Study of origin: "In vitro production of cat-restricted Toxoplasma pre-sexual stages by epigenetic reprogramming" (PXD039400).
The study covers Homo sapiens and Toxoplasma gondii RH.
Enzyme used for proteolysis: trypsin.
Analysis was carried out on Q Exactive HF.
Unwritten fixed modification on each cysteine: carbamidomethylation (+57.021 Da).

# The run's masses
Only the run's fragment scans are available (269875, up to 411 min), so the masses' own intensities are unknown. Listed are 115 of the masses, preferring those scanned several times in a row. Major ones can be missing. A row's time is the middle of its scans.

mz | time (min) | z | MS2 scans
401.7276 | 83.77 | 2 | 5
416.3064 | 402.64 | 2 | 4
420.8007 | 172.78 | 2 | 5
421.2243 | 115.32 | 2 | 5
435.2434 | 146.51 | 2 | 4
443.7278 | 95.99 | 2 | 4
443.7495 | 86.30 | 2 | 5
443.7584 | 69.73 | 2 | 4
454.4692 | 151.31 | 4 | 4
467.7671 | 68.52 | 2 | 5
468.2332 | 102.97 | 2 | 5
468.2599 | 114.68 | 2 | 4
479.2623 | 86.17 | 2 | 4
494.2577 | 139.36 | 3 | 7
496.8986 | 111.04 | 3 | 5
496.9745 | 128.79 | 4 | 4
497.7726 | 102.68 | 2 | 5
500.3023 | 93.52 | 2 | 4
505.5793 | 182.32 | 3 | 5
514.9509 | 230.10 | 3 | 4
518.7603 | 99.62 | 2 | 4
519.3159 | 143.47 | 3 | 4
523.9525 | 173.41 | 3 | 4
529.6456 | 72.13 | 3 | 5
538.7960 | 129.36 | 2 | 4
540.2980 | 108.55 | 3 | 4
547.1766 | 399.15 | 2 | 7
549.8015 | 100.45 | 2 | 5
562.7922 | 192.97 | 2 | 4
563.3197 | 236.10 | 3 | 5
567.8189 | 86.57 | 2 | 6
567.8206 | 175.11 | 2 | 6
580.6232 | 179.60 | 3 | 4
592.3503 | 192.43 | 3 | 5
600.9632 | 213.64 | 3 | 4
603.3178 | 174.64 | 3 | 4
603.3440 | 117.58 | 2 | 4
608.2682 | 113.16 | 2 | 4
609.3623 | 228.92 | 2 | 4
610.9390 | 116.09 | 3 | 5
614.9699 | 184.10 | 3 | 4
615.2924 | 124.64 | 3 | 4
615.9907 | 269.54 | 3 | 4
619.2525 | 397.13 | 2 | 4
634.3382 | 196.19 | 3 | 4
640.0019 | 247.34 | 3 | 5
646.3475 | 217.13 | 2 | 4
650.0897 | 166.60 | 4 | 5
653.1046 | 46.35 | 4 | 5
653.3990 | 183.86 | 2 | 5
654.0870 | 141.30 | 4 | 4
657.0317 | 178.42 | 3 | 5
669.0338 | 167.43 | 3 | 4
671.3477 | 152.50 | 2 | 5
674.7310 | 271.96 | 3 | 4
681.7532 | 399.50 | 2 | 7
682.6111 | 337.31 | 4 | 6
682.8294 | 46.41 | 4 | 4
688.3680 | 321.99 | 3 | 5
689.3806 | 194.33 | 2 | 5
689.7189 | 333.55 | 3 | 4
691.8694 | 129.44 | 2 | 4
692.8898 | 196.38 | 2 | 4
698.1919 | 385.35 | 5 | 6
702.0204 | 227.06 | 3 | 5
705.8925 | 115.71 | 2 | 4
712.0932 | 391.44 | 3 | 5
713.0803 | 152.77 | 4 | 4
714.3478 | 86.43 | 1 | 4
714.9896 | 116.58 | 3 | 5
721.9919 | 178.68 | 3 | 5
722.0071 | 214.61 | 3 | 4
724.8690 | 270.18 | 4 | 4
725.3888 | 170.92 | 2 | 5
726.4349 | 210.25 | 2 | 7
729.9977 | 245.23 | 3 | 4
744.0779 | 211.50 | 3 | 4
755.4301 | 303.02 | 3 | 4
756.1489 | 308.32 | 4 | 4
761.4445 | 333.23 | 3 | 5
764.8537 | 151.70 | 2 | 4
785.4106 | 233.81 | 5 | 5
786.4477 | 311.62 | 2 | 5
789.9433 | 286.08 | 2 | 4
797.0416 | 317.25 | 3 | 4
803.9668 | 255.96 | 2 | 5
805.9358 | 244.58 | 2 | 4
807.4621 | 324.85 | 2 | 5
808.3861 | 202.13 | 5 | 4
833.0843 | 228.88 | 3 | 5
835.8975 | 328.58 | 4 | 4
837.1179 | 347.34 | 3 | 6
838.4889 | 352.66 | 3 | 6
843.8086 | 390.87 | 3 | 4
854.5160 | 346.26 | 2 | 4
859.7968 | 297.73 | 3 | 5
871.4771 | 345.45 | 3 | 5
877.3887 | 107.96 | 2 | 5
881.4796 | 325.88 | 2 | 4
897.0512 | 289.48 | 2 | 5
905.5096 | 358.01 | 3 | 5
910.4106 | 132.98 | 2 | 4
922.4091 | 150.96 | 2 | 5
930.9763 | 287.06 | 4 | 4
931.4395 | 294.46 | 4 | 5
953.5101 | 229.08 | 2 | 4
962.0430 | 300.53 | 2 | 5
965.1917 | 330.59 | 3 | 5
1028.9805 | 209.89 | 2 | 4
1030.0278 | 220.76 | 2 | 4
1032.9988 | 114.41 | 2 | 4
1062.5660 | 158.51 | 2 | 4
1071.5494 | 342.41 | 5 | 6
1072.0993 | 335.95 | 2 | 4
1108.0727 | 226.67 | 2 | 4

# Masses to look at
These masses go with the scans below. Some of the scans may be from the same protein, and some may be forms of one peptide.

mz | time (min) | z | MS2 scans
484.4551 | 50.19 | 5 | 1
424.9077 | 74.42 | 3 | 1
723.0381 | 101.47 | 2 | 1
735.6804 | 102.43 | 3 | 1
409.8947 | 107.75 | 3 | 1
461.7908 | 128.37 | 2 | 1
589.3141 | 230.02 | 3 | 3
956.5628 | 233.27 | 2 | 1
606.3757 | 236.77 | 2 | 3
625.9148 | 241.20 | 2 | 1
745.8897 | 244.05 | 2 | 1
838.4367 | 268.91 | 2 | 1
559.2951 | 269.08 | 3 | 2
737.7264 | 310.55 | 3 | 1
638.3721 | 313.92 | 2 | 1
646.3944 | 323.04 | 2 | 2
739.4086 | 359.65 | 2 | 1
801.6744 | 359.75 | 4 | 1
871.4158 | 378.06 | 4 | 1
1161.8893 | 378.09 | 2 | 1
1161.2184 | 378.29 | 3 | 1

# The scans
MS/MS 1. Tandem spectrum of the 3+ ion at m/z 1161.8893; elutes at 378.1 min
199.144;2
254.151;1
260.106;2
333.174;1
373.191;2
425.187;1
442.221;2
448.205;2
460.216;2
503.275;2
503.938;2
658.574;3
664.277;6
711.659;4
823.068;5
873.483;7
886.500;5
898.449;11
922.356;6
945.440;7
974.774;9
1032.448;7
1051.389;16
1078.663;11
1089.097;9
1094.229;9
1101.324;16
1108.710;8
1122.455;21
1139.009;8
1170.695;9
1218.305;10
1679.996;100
Interpreted peaks: {"y3": 333.174, "y4": 448.205, "y6": 664.277, "y8": 922.356, "y9": 1051.389, "y10": 1122.455, "b2": 199.144, "b12": 1170.695, "int(QML)": 373.191}
Proposed peptides:
1. VVVPALLHAAAQMLEQAAEDSSQAEEETDDGEK isolated at M+2 (90%)
Protein: HEAT repeat-containing protein 1 (TGRH88_050540, A0A7J6JY25, Toxoplasma gondii)

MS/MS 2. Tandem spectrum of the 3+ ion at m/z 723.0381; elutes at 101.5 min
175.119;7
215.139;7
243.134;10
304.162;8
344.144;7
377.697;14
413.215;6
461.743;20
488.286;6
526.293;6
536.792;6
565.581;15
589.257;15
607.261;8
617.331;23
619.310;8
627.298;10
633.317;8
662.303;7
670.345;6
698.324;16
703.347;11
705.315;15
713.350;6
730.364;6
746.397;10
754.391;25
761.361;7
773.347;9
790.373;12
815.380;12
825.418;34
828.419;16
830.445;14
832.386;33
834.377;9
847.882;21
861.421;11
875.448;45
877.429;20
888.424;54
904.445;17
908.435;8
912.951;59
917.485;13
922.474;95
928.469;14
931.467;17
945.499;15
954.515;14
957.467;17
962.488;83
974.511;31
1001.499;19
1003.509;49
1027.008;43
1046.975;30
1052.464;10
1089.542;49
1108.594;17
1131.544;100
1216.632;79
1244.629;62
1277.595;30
Interpreted peaks: {"y1": 175.119, "y4": 488.286, "y5": 617.331, "y6": 754.391, "y6²⁺": 377.697, "y7": 825.418, "y7²⁺": 413.215, "y8": 922.474, "y8²⁺": 461.743, "y13²⁺": 713.350, "y16²⁺": 877.429, "y17²⁺": 912.951, "y18²⁺": 962.488, "y19²⁺": 1027.008, "b2": 243.134, "b11": 1131.544, "b12": 1244.629, "b17²⁺": 904.445, "a2": 215.139, "a12": 1216.632}
Proposed peptides:
1. LEVAGDRFDAGLPAHEEALR isolated at M+1 (99%)
Protein: HEAT repeat-containing protein 1 (TGRH88_050540, A0A7J6JY25, Toxoplasma gondii)

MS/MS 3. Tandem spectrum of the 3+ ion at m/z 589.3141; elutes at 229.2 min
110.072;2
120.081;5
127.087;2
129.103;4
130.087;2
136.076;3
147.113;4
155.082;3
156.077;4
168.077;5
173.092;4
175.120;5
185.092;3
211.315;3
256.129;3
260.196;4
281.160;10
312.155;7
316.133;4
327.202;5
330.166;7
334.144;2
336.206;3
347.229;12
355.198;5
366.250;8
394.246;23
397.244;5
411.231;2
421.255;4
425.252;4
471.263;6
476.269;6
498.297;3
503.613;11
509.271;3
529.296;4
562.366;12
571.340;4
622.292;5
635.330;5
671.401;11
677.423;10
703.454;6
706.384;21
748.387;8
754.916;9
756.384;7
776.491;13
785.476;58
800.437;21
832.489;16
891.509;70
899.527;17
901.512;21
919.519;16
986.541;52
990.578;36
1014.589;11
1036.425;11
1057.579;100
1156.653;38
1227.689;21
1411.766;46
Interpreted peaks: {"y1": 175.120, "y3": 421.255, "y5": 671.401, "y5²⁺": 336.206, "y6": 800.437, "y7": 899.527, "y8": 986.541, "y9": 1057.579, "y9²⁺": 529.296, "y10": 1156.653, "y11": 1227.689, "y13": 1411.766, "y13²⁺": 706.384, "y14²⁺": 754.916, "y14³⁺": 503.613, "a2": 173.092, "int(GP-CO)": 127.087, "int(GP)": 155.082, "int(PS)": 185.092, "int(PSA)": 256.129, "int(PSAV)": 355.198, "imm H": 110.072, "imm F": 120.081}
Proposed peptides:
1. AEGPPSAVASVEHLVFR (99%)
Protein: HEAT repeat-containing protein 1 (TGRH88_050540, A0A7J6JY25, Toxoplasma gondii)

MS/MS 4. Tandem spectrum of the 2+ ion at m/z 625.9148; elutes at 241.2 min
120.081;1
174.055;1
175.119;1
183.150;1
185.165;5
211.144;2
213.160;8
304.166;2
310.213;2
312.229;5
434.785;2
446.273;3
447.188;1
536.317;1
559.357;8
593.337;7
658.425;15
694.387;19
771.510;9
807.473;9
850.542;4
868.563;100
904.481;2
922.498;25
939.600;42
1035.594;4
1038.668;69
Interpreted peaks: {"y1": 175.119, "y4": 446.273, "y5": 559.357, "y6": 658.425, "y7": 771.510, "y8": 868.563, "y8²⁺": 434.785, "y9": 939.600, "y10": 1038.668, "b2": 213.160, "b3": 312.229, "a2": 185.165, "int(PL-CO)": 183.150, "int(PL)": 211.144, "int(PLV)": 310.213}
Proposed peptides:
1. LVVAPLVLSAIR (99%)
Protein: HEAT repeat-containing protein 1 (TGRH88_050540, A0A7J6JY25, Toxoplasma gondii)

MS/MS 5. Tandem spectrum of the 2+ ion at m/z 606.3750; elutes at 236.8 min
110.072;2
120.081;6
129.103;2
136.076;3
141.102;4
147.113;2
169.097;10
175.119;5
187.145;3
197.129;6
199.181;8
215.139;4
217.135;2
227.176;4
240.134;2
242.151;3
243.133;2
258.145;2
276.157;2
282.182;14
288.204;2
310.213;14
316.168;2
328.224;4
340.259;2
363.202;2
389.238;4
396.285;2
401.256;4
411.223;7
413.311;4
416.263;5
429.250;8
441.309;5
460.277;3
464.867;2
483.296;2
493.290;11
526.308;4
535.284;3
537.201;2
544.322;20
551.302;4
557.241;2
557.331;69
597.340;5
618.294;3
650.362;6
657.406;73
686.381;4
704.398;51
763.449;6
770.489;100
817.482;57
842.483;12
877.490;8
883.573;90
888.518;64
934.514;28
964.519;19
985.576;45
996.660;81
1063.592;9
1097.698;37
Interpreted peaks: {"y1": 147.113, "y2": 276.157, "y3": 389.238, "y4": 460.277, "y5": 557.331, "y6": 704.398, "y7": 817.482, "y8": 888.518, "y9": 985.576, "y9²⁺": 493.290, "b2": 227.176, "y1-H2O": 129.103, "y2-H2O": 258.145, "a2": 199.181, "int(LPA)": 282.182, "int(FPA)": 316.168, "int(PALE)": 411.223, "int(PALF)": 429.250, "int(PALFPA)": 597.340, "imm F": 120.081}
Proposed peptides:
1. LLPALFPALEK (99%)
Protein: HEAT repeat-containing protein 1 (TGRH88_050540, A0A7J6JY25, Toxoplasma gondii)

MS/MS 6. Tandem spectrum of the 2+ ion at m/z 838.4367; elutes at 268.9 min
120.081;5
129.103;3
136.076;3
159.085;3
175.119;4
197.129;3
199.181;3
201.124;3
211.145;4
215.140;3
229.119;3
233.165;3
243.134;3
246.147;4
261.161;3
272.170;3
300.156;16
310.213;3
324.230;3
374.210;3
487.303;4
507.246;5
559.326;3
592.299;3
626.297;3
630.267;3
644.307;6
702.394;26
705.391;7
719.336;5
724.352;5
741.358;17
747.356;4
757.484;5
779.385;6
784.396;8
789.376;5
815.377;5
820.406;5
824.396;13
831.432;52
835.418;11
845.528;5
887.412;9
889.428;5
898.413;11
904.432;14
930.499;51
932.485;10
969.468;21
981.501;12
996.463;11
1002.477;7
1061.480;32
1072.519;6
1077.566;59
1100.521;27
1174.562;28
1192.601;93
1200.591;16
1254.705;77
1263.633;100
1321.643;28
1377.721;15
Interpreted peaks: {"y1": 175.119, "y3": 374.210, "y4": 487.303, "y6": 702.394, "y7": 831.432, "y8": 930.499, "y9": 1077.566, "y10": 1192.601, "y11": 1263.633, "b3": 300.156, "int(VE-CO)": 201.124, "int(VE)": 229.119, "imm F": 120.081}
Proposed peptides:
1. DALLADFVESQLQAR (99%)
Protein: HEAT repeat-containing protein 1 (TGRH88_050540, A0A7J6JY25, Toxoplasma gondii)

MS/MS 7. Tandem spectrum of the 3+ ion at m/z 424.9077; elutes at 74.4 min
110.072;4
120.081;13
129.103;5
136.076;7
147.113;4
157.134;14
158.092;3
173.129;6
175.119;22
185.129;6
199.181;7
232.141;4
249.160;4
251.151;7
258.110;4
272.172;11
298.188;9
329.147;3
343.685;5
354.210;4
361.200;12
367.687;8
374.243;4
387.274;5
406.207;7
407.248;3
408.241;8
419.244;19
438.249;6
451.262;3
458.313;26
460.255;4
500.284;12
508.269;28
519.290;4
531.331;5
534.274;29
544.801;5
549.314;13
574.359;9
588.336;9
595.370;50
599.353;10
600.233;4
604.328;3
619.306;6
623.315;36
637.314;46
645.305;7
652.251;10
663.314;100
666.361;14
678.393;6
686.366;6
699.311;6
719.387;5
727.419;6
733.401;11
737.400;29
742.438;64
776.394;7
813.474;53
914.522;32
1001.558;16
Interpreted peaks: {"y1": 175.119, "y3": 387.274, "y4": 458.313, "y5": 595.370, "y5²⁺": 298.188, "y6": 742.438, "y7": 813.474, "y8": 914.522, "y9": 1001.558, "y10²⁺": 544.801, "b2": 185.129, "y1-NH3": 158.092, "a2": 157.134, "imm H": 110.072, "imm F": 120.081}
Proposed peptides:
1. LASSTAFHALVR (99%)
Protein: HEAT repeat-containing protein 1 (TGRH88_050540, A0A7J6JY25, Toxoplasma gondii)

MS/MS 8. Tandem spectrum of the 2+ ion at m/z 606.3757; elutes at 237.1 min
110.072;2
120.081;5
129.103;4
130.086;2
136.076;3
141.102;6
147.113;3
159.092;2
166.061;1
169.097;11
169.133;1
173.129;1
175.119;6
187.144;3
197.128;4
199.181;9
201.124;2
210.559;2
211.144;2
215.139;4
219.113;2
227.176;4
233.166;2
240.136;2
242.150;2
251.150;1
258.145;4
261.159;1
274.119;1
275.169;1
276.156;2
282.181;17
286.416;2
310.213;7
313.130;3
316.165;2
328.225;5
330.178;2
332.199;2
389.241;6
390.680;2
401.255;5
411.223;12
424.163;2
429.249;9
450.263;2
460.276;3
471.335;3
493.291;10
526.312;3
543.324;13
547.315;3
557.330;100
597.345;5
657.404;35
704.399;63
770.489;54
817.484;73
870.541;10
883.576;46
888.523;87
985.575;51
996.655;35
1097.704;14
Same precursor as scan 5 and at about the same time. The peaks in common include that scan's y3, y4, y5, y6, y7, y8, y9 and y9²⁺.
Interpreted peaks: {"y1": 147.113, "y2": 276.156, "y3": 389.241, "y4": 460.276, "y5": 557.330, "y6": 704.399, "y7": 817.484, "y8": 888.523, "y9": 985.575, "y9²⁺": 493.291, "b2": 227.176, "y1-H2O": 129.103, "y1-NH3": 130.086, "y2-H2O": 258.145, "a2": 199.181, "int(PA-CO)": 141.102, "int(PA)": 169.097, "int(LP)": 211.144, "int(LF-CO)": 233.166, "int(LF)": 261.159, "int(LPA)": 282.181, "int(FPA)": 316.165, "int(ALF)": 332.199, "int(PALE)": 411.223, "int(PALF)": 429.249, "int(PALFPA)": 597.345, "imm F": 120.081}
Proposed peptides:
1. LLPALFPALEK (99%)
Protein: HEAT repeat-containing protein 1 (TGRH88_050540, A0A7J6JY25, Toxoplasma gondii)

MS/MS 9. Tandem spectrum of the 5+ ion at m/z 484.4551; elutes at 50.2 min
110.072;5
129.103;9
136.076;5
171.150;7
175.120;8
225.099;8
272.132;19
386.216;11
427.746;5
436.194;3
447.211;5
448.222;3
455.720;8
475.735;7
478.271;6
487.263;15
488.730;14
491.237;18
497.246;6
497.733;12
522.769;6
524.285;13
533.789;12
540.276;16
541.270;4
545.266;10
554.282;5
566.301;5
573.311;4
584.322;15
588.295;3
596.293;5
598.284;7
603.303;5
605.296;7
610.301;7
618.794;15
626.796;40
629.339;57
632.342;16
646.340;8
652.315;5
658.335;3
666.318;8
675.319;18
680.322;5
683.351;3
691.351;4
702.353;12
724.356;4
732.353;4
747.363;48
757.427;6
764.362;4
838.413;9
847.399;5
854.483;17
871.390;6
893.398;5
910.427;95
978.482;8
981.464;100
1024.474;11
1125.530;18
Interpreted peaks: {"y1": 175.120, "y6": 629.339, "y7": 757.427, "y8": 854.483, "y8²⁺": 427.746, "y9²⁺": 478.271, "b8": 764.362, "b9": 893.398, "b9²⁺": 447.211, "b10²⁺": 497.733, "b11²⁺": 554.282, "b12²⁺": 618.794, "b14²⁺": 732.353, "y4-H2O": 386.216, "y10-NH3²⁺": 533.789, "b6-H2O": 588.295, "b10-H2O²⁺": 488.730, "b11-H2O²⁺": 545.266, "imm H": 110.072}
Proposed peptides:
1. GGEKPHGTETLEVQTPKPQASAR (90%)
Protein: HEAT repeat-containing protein 1 (TGRH88_050540, A0A7J6JY25, Toxoplasma gondii)

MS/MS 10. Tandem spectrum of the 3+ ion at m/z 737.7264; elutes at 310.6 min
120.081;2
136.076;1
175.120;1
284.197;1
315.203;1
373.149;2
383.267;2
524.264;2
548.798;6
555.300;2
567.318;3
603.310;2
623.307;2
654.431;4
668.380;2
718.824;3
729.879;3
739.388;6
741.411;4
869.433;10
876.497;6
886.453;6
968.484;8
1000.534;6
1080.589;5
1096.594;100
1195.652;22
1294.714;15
Interpreted peaks: {"y1": 175.120, "y5": 555.300, "y6": 668.380, "y7": 886.453, "y9": 1096.594, "y9²⁺": 548.798, "y10": 1195.652, "y11": 1294.714, "y7-NH3": 869.433, "int(GLL)": 284.197, "int(VGLL)": 383.267}
Proposed peptides:
1. SDATCVGLLVVPLW[+31.9898]LSVHGR (40%)
2. none of these (60%)
Protein: HEAT repeat-containing protein 1 (TGRH88_050540, A0A7J6JY25, Toxoplasma gondii), if the peptide is right

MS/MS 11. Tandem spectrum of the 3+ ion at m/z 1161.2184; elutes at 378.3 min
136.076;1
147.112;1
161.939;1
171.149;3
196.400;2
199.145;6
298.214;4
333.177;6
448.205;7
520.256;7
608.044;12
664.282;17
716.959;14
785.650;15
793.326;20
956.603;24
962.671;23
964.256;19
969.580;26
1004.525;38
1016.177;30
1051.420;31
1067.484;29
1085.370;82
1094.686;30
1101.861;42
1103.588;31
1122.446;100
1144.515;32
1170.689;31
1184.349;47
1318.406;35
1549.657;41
Interpreted peaks: {"y1": 147.112, "y3": 333.177, "y4": 448.205, "y6": 664.282, "y7": 793.326, "y9": 1051.420, "y10": 1122.446, "b2": 199.145, "b3": 298.214, "b12": 1170.689, "a2": 171.149}
Proposed peptides:
1. VVVPALLHAAAQMLEQAAEDSSQAEEETDDGEK (90%)
Protein: HEAT repeat-containing protein 1 (TGRH88_050540, A0A7J6JY25, Toxoplasma gondii)

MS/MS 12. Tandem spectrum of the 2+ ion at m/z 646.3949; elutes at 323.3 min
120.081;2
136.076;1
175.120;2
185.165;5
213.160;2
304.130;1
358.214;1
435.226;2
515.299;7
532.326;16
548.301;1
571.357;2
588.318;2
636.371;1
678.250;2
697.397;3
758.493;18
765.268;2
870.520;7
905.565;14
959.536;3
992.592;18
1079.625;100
Interpreted peaks: {"y1": 175.120, "y4": 532.326, "y6": 758.493, "y7": 905.565, "y8": 992.592, "y9": 1079.625, "b2": 213.160, "y4-NH3": 515.299, "a2": 185.165, "int(LPF)": 358.214, "int(SSFL)": 435.226, "imm F": 120.081}
Proposed peptides:
1. LVSSFLLPFLR (99%)
Protein: HEAT repeat-containing protein 1 (TGRH88_050540, A0A7J6JY25, Toxoplasma gondii)

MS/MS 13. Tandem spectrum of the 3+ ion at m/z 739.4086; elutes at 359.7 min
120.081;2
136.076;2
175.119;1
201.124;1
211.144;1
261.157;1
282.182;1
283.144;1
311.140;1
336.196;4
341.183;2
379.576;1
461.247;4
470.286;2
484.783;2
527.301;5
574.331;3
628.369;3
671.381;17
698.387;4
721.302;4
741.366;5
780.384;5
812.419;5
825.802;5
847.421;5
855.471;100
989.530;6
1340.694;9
Interpreted peaks: {"y1": 175.119, "y5": 461.247, "y6": 574.331, "y7": 671.381, "y7²⁺": 336.196, "y9": 855.471, "y10²⁺": 484.783, "b8": 847.421, "b4-H2O": 341.183, "int(LS)": 201.124, "int(LP)": 211.144, "int(PLA)": 282.182}
Proposed peptides:
1. ATSVLLM[+15.9949]DLSSLLPSPLAASGR isolated at M+1 (90%)
Protein: HEAT repeat-containing protein 1 (TGRH88_050540, A0A7J6JY25, Toxoplasma gondii)

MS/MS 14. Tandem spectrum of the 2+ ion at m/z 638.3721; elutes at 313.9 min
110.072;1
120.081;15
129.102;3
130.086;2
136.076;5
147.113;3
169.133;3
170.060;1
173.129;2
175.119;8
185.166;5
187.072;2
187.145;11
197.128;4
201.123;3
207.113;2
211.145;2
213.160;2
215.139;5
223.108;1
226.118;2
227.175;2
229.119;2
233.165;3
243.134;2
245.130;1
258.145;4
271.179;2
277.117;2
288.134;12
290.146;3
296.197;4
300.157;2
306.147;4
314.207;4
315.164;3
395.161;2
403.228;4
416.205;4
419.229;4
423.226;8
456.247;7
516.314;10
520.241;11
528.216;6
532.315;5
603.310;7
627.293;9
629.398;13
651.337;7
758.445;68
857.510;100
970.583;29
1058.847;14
Interpreted peaks: {"y1": 175.119, "y2": 290.146, "y3": 403.228, "y4": 516.314, "y5": 629.398, "y6": 758.445, "y7": 857.510, "b3": 306.147, "b4": 419.229, "b3-H2O": 288.134, "int(LV-CO)": 185.166, "int(VE-CO)": 201.123, "int(LV)": 213.160, "int(EL-CO)": 215.139, "int(LL)": 227.175, "int(VE)": 229.119, "int(EL)": 243.134, "imm F": 120.081}
Proposed peptides:
1. GTFLVELLLDR (99%)
Protein: HEAT repeat-containing protein 1 (TGRH88_050540, A0A7J6JY25, Toxoplasma gondii)

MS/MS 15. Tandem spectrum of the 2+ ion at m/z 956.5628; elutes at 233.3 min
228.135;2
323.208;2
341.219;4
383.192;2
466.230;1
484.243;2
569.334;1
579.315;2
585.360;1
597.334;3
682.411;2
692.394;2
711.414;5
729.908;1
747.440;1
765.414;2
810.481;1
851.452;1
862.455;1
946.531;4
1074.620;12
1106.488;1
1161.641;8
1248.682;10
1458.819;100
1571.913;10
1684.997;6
Interpreted peaks: {"y7": 765.414, "y10": 1074.620, "y11": 1161.641, "y12": 1248.682, "y14": 1458.819, "y14²⁺": 729.908, "y15": 1571.913, "y16": 1684.997, "b2": 228.135, "b3": 341.219, "b3-H2O": 323.208}
Proposed peptides:
1. QVLLPLSSPLVTSTTSLR (90%)
Protein: HEAT repeat-containing protein 1 (TGRH88_050540, A0A7J6JY25, Toxoplasma gondii)

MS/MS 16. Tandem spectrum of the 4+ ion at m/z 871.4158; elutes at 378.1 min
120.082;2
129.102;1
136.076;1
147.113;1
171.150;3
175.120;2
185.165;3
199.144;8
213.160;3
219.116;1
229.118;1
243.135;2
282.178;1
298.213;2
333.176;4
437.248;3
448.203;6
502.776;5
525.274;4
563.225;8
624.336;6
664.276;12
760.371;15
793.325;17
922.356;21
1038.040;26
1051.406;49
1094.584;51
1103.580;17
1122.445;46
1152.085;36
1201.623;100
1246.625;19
Interpreted peaks: {"y1": 147.113, "y3": 333.176, "y4": 448.203, "y5": 563.225, "y6": 664.276, "y7": 793.325, "y8": 922.356, "y9": 1051.406, "y10": 1122.445, "b2": 199.144, "b3": 298.213, "y1-H2O": 129.102, "a2": 171.150}
Proposed peptides:
1. VVVPALLHAAAQMLEQAAEDSSQAEEETDDGEK isolated at M+1 (85%)
2. none of these (15%)
Protein: HEAT repeat-containing protein 1 (TGRH88_050540, A0A7J6JY25, Toxoplasma gondii)

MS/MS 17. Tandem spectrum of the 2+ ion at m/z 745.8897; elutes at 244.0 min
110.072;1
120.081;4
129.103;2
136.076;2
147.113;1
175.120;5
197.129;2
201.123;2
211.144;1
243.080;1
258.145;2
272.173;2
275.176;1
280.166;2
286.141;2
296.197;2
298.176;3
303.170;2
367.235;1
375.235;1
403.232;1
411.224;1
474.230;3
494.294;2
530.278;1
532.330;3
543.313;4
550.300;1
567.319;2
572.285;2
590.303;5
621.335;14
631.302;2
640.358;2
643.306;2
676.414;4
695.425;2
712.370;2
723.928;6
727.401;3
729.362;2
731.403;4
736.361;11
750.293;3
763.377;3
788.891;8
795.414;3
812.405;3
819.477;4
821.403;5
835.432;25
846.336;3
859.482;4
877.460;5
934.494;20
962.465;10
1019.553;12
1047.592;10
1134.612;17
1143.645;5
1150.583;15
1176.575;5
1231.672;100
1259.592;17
Interpreted peaks: {"y1": 175.120, "y3": 403.232, "y4": 550.300, "y5": 621.335, "y6": 736.361, "y7": 835.432, "y8": 934.494, "y9": 1047.592, "y10": 1134.612, "y11": 1231.672, "b2-NH3": 243.080, "int(SL)": 201.123, "int(PSL-H2O)": 280.166, "int(VDA)": 286.141, "int(PSL)": 298.176, "imm F": 120.081}
Proposed peptides:
1. MQPSLVVDAFLDR (99%)
Protein: HEAT repeat-containing protein 1 (TGRH88_050540, A0A7J6JY25, Toxoplasma gondii)

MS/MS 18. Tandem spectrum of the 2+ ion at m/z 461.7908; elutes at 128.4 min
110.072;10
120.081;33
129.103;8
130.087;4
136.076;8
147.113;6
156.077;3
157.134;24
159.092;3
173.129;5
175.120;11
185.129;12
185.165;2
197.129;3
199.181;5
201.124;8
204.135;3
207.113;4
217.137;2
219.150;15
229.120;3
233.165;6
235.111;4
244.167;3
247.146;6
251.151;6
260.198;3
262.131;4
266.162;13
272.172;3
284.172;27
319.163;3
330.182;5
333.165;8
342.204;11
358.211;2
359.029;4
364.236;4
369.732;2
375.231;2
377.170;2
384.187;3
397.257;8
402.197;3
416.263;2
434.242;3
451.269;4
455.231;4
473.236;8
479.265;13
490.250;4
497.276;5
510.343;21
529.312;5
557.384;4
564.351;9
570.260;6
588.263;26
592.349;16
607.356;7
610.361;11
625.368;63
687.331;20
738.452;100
Interpreted peaks: {"y1": 147.113, "y2": 284.172, "y3": 397.257, "y4": 510.343, "y5": 625.368, "y6": 738.452, "y6²⁺": 369.732, "b2": 185.129, "y1-H2O": 129.103, "y1-NH3": 130.087, "y2-H2O": 266.162, "y5-H2O": 607.356, "a2": 157.134, "int(LD-CO)": 201.124, "int(LD)": 229.120, "int(LH)": 251.151, "int(LLD)": 342.204, "int(LLH)": 364.236, "int(DLLH)": 479.265, "imm H": 110.072}
Proposed peptides:
1. ALLDLLHK (99%)
Protein: HEAT repeat-containing protein 1 (TGRH88_050540, A0A7J6JY25, Toxoplasma gondii)

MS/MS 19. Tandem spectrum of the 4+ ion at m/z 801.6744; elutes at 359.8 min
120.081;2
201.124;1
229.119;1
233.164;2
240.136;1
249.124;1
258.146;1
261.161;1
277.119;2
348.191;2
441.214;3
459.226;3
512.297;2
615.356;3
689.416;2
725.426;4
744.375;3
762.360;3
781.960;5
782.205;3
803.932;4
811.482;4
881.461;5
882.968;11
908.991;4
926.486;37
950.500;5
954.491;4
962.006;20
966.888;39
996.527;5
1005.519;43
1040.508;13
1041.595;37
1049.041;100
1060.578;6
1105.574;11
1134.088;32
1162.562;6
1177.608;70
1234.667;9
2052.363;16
Interpreted peaks: {"y4": 512.297, "y9": 1040.508, "y14²⁺": 803.932, "y16²⁺": 882.968, "y17²⁺": 926.486, "y18²⁺": 962.006, "y19²⁺": 1005.519, "y20²⁺": 1049.041, "y21²⁺": 1105.574, "y22²⁺": 1134.088, "y23²⁺": 1177.608, "b2": 277.119, "y19-H2O²⁺": 996.527, "b4-H2O": 459.226, "a2": 249.124, "int(LS)": 201.124, "int(FL-CO)": 233.164, "int(LSG-H2O)": 240.136, "int(LSG)": 258.146, "int(FL)": 261.161, "int(FLS)": 348.191, "imm F": 120.081}
Proposed peptides:
1. EFLSLFLSGLSSASSALRPSLPSSQESHLR (90%)
Protein: HEAT repeat-containing protein 1 (TGRH88_050540, A0A7J6JY25, Toxoplasma gondii)

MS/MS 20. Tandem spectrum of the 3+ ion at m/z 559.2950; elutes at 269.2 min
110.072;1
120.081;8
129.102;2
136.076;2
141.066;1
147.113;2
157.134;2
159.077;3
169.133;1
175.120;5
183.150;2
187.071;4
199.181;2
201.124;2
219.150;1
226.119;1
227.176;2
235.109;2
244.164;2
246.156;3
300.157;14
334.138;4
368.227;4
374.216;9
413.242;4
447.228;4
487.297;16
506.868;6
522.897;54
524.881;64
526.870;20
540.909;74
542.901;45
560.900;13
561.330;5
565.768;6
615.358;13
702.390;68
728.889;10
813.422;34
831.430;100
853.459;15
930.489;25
Same neutral mass as scan 6, at another charge and at about the same time. Shared peaks include that scan's b3, y1, y3, y4, y6, y7 and y8.
Interpreted peaks: {"y1": 175.120, "y2": 246.156, "y3": 374.216, "y4": 487.297, "y5": 615.358, "y6": 702.390, "y7": 831.430, "y8": 930.489, "b2": 187.071, "b3": 300.157, "b4": 413.242, "y7-H2O": 813.422, "a2": 159.077, "int(LL-CO)": 199.181, "int(LL)": 227.176, "int(ADF)": 334.138, "int(LADF)": 447.228, "imm F": 120.081}
Proposed peptides:
1. DALLADFVESQLQAR (99%)
Protein: HEAT repeat-containing protein 1 (TGRH88_050540, A0A7J6JY25, Toxoplasma gondii)

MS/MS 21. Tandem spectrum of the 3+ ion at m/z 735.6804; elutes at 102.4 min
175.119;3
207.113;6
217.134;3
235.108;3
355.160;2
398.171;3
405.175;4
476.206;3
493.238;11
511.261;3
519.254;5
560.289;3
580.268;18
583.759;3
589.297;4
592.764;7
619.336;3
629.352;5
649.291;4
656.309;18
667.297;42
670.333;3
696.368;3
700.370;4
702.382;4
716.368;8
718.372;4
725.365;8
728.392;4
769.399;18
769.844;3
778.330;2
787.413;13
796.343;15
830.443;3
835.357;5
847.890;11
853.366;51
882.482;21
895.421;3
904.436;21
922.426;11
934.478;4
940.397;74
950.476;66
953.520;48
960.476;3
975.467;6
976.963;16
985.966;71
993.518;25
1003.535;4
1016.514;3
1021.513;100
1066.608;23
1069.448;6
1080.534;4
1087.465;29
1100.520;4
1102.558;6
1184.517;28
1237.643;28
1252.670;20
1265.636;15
Interpreted peaks: {"y1": 175.119, "y5": 493.238, "y6": 580.268, "y7": 667.297, "y8": 796.343, "y9": 853.366, "y10": 940.397, "y11": 1087.465, "y12": 1184.517, "y12²⁺": 592.764, "y16²⁺": 769.844, "y17²⁺": 847.890, "y18²⁺": 904.436, "y19²⁺": 985.966, "b2": 235.108, "b3": 398.171, "b4": 511.261, "b8": 950.476, "b9": 1021.513, "b11": 1265.636, "y5-NH3": 476.206, "y7-H2O": 649.291, "y8-H2O": 778.330, "y9-H2O": 835.357, "y11-H2O": 1069.448, "y12-H2O²⁺": 583.759, "y18-H2O²⁺": 895.421, "y19-H2O²⁺": 976.963, "a2": 207.113, "a9": 993.518, "a11": 1237.643, "int(PGEA)": 355.160}
Proposed peptides:
1. SFYLRPGEAPFSGESSGSSSR (99%)
Protein: HEAT repeat-containing protein 1 (TGRH88_050540, A0A7J6JY25, Toxoplasma gondii)
Likely co-fragmented peptide: AFGEIALIHNTER (2+, m/z 735.89): b4 405.175, y4 519.254, b6 589.297, y5 656.309, b7 702.382, y6 769.399, y7 882.482, y8 953.520, y9 1066.608, y11 1252.670

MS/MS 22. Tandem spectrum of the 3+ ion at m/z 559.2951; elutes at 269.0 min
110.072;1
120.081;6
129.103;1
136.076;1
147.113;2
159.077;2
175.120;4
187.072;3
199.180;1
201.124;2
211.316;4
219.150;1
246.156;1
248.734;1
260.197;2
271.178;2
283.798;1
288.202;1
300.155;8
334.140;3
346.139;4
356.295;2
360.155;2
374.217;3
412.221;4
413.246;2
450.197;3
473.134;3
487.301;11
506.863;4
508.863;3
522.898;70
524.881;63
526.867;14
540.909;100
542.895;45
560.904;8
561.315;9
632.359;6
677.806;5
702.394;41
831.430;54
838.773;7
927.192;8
The same precursor as scan 20 and at about the same time. The peaks in common include scan 20's b3, b4, y1, y2, y3, y4, y6 and y7.
Interpreted peaks: {"y1": 175.120, "y2": 246.156, "y3": 374.217, "y4": 487.301, "y6": 702.394, "y7": 831.430, "b2": 187.072, "b3": 300.155, "b4": 413.246, "a2": 159.077, "int(ADF)": 334.140, "imm F": 120.081}
Proposed peptides:
1. DALLADFVESQLQAR (99%)
Protein: HEAT repeat-containing protein 1 (TGRH88_050540, A0A7J6JY25, Toxoplasma gondii)

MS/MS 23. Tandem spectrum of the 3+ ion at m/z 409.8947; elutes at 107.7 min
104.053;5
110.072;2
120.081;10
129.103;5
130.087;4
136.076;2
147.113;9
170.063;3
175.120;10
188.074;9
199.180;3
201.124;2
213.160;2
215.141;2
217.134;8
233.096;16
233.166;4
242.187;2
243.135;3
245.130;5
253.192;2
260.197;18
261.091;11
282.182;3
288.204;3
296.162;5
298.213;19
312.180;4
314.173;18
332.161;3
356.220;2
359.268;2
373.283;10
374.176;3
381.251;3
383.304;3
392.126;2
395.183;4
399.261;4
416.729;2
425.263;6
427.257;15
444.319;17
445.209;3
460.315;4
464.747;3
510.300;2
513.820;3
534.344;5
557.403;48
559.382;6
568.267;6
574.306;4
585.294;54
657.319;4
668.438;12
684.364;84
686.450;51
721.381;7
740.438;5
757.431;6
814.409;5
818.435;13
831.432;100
Interpreted peaks: {"y1": 175.120, "y2": 312.180, "y3": 425.263, "y4": 585.294, "y5": 684.364, "y6": 831.432, "y7²⁺": 464.747, "b2": 213.160, "y4-NH3": 568.267, "y6-NH3": 814.409, "b3-H2O": 282.182, "int(LS)": 201.124, "int(PF-CO)": 217.134, "int(PF)": 245.130, "int(SPF)": 332.161, "imm H": 110.072, "imm F": 120.081}
Proposed peptides:
1. VLSPFVCLHR (99%)
Protein: HEAT repeat-containing protein 1 (TGRH88_050540, A0A7J6JY25, Toxoplasma gondii)
Likely co-fragmented peptide: MELALIK (2+, m/z 409.25): y1 147.113, y2 260.197, b2 261.091, y3 373.283, b3 374.176, y4 444.319, y5 557.403, y6 686.450

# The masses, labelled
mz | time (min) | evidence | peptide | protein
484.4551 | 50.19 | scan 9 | GGEKPHGTETLEVQTPKPQASAR | HEAT repeat-containing protein 1 (A0A7J6JY25)
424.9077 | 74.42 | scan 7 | LASSTAFHALVR | HEAT repeat-containing protein 1 (A0A7J6JY25)
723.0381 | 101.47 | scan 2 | LEVAGDRFDAGLPAHEEALR isolated at M+1 | HEAT repeat-containing protein 1 (A0A7J6JY25)
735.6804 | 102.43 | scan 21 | SFYLRPGEAPFSGESSGSSSR | HEAT repeat-containing protein 1 (A0A7J6JY25)
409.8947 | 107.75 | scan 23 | VLSPFVCLHR | HEAT repeat-containing protein 1 (A0A7J6JY25)
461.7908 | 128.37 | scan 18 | ALLDLLHK | HEAT repeat-containing protein 1 (A0A7J6JY25)
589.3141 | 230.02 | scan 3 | AEGPPSAVASVEHLVFR | HEAT repeat-containing protein 1 (A0A7J6JY25)
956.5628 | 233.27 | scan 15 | QVLLPLSSPLVTSTTSLR | HEAT repeat-containing protein 1 (A0A7J6JY25)
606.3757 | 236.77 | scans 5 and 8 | LLPALFPALEK | HEAT repeat-containing protein 1 (A0A7J6JY25)
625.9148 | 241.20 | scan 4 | LVVAPLVLSAIR | HEAT repeat-containing protein 1 (A0A7J6JY25)
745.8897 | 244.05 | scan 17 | MQPSLVVDAFLDR | HEAT repeat-containing protein 1 (A0A7J6JY25)
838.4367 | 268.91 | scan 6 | DALLADFVESQLQAR | HEAT repeat-containing protein 1 (A0A7J6JY25)
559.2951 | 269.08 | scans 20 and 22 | DALLADFVESQLQAR | HEAT repeat-containing protein 1 (A0A7J6JY25)
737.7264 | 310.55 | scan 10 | SDATCVGLLVVPLW[+31.9898]LSVHGR (only a guess) | HEAT repeat-containing protein 1 (A0A7J6JY25), if the peptide is right
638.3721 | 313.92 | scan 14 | GTFLVELLLDR | HEAT repeat-containing protein 1 (A0A7J6JY25)
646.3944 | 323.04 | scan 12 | LVSSFLLPFLR | HEAT repeat-containing protein 1 (A0A7J6JY25)
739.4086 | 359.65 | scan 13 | ATSVLLM[+15.9949]DLSSLLPSPLAASGR isolated at M+1 | HEAT repeat-containing protein 1 (A0A7J6JY25)
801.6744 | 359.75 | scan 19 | EFLSLFLSGLSSASSALRPSLPSSQESHLR | HEAT repeat-containing protein 1 (A0A7J6JY25)
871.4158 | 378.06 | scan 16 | VVVPALLHAAAQMLEQAAEDSSQAEEETDDGEK isolated at M+1 | HEAT repeat-containing protein 1 (A0A7J6JY25)
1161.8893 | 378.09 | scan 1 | VVVPALLHAAAQMLEQAAEDSSQAEEETDDGEK isolated at M+2 | HEAT repeat-containing protein 1 (A0A7J6JY25)
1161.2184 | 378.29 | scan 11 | VVVPALLHAAAQMLEQAAEDSSQAEEETDDGEK | HEAT repeat-containing protein 1 (A0A7J6JY25)

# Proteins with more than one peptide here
- Scans 1, 2, 3, 4, 5, 6, 7, 8, 9, 11, 12, 13, 14, 15, 16, 17, 18, 19, 20, 21, 22 and 23: 17 peptides of HEAT repeat-containing protein 1 (TGRH88_050540, A0A7J6JY25, Toxoplasma gondii). These scans cover residues 676-686, 708-739, 776-808, 898-927, 929-941, 1433-1479, 1522-1532, 1651-1661, 1674-1694, 1817-1831, 1953-1972, 2055-2062, 2077-2088 and 2107-2129 of its 3738 residues. Scan 10 may belong here too.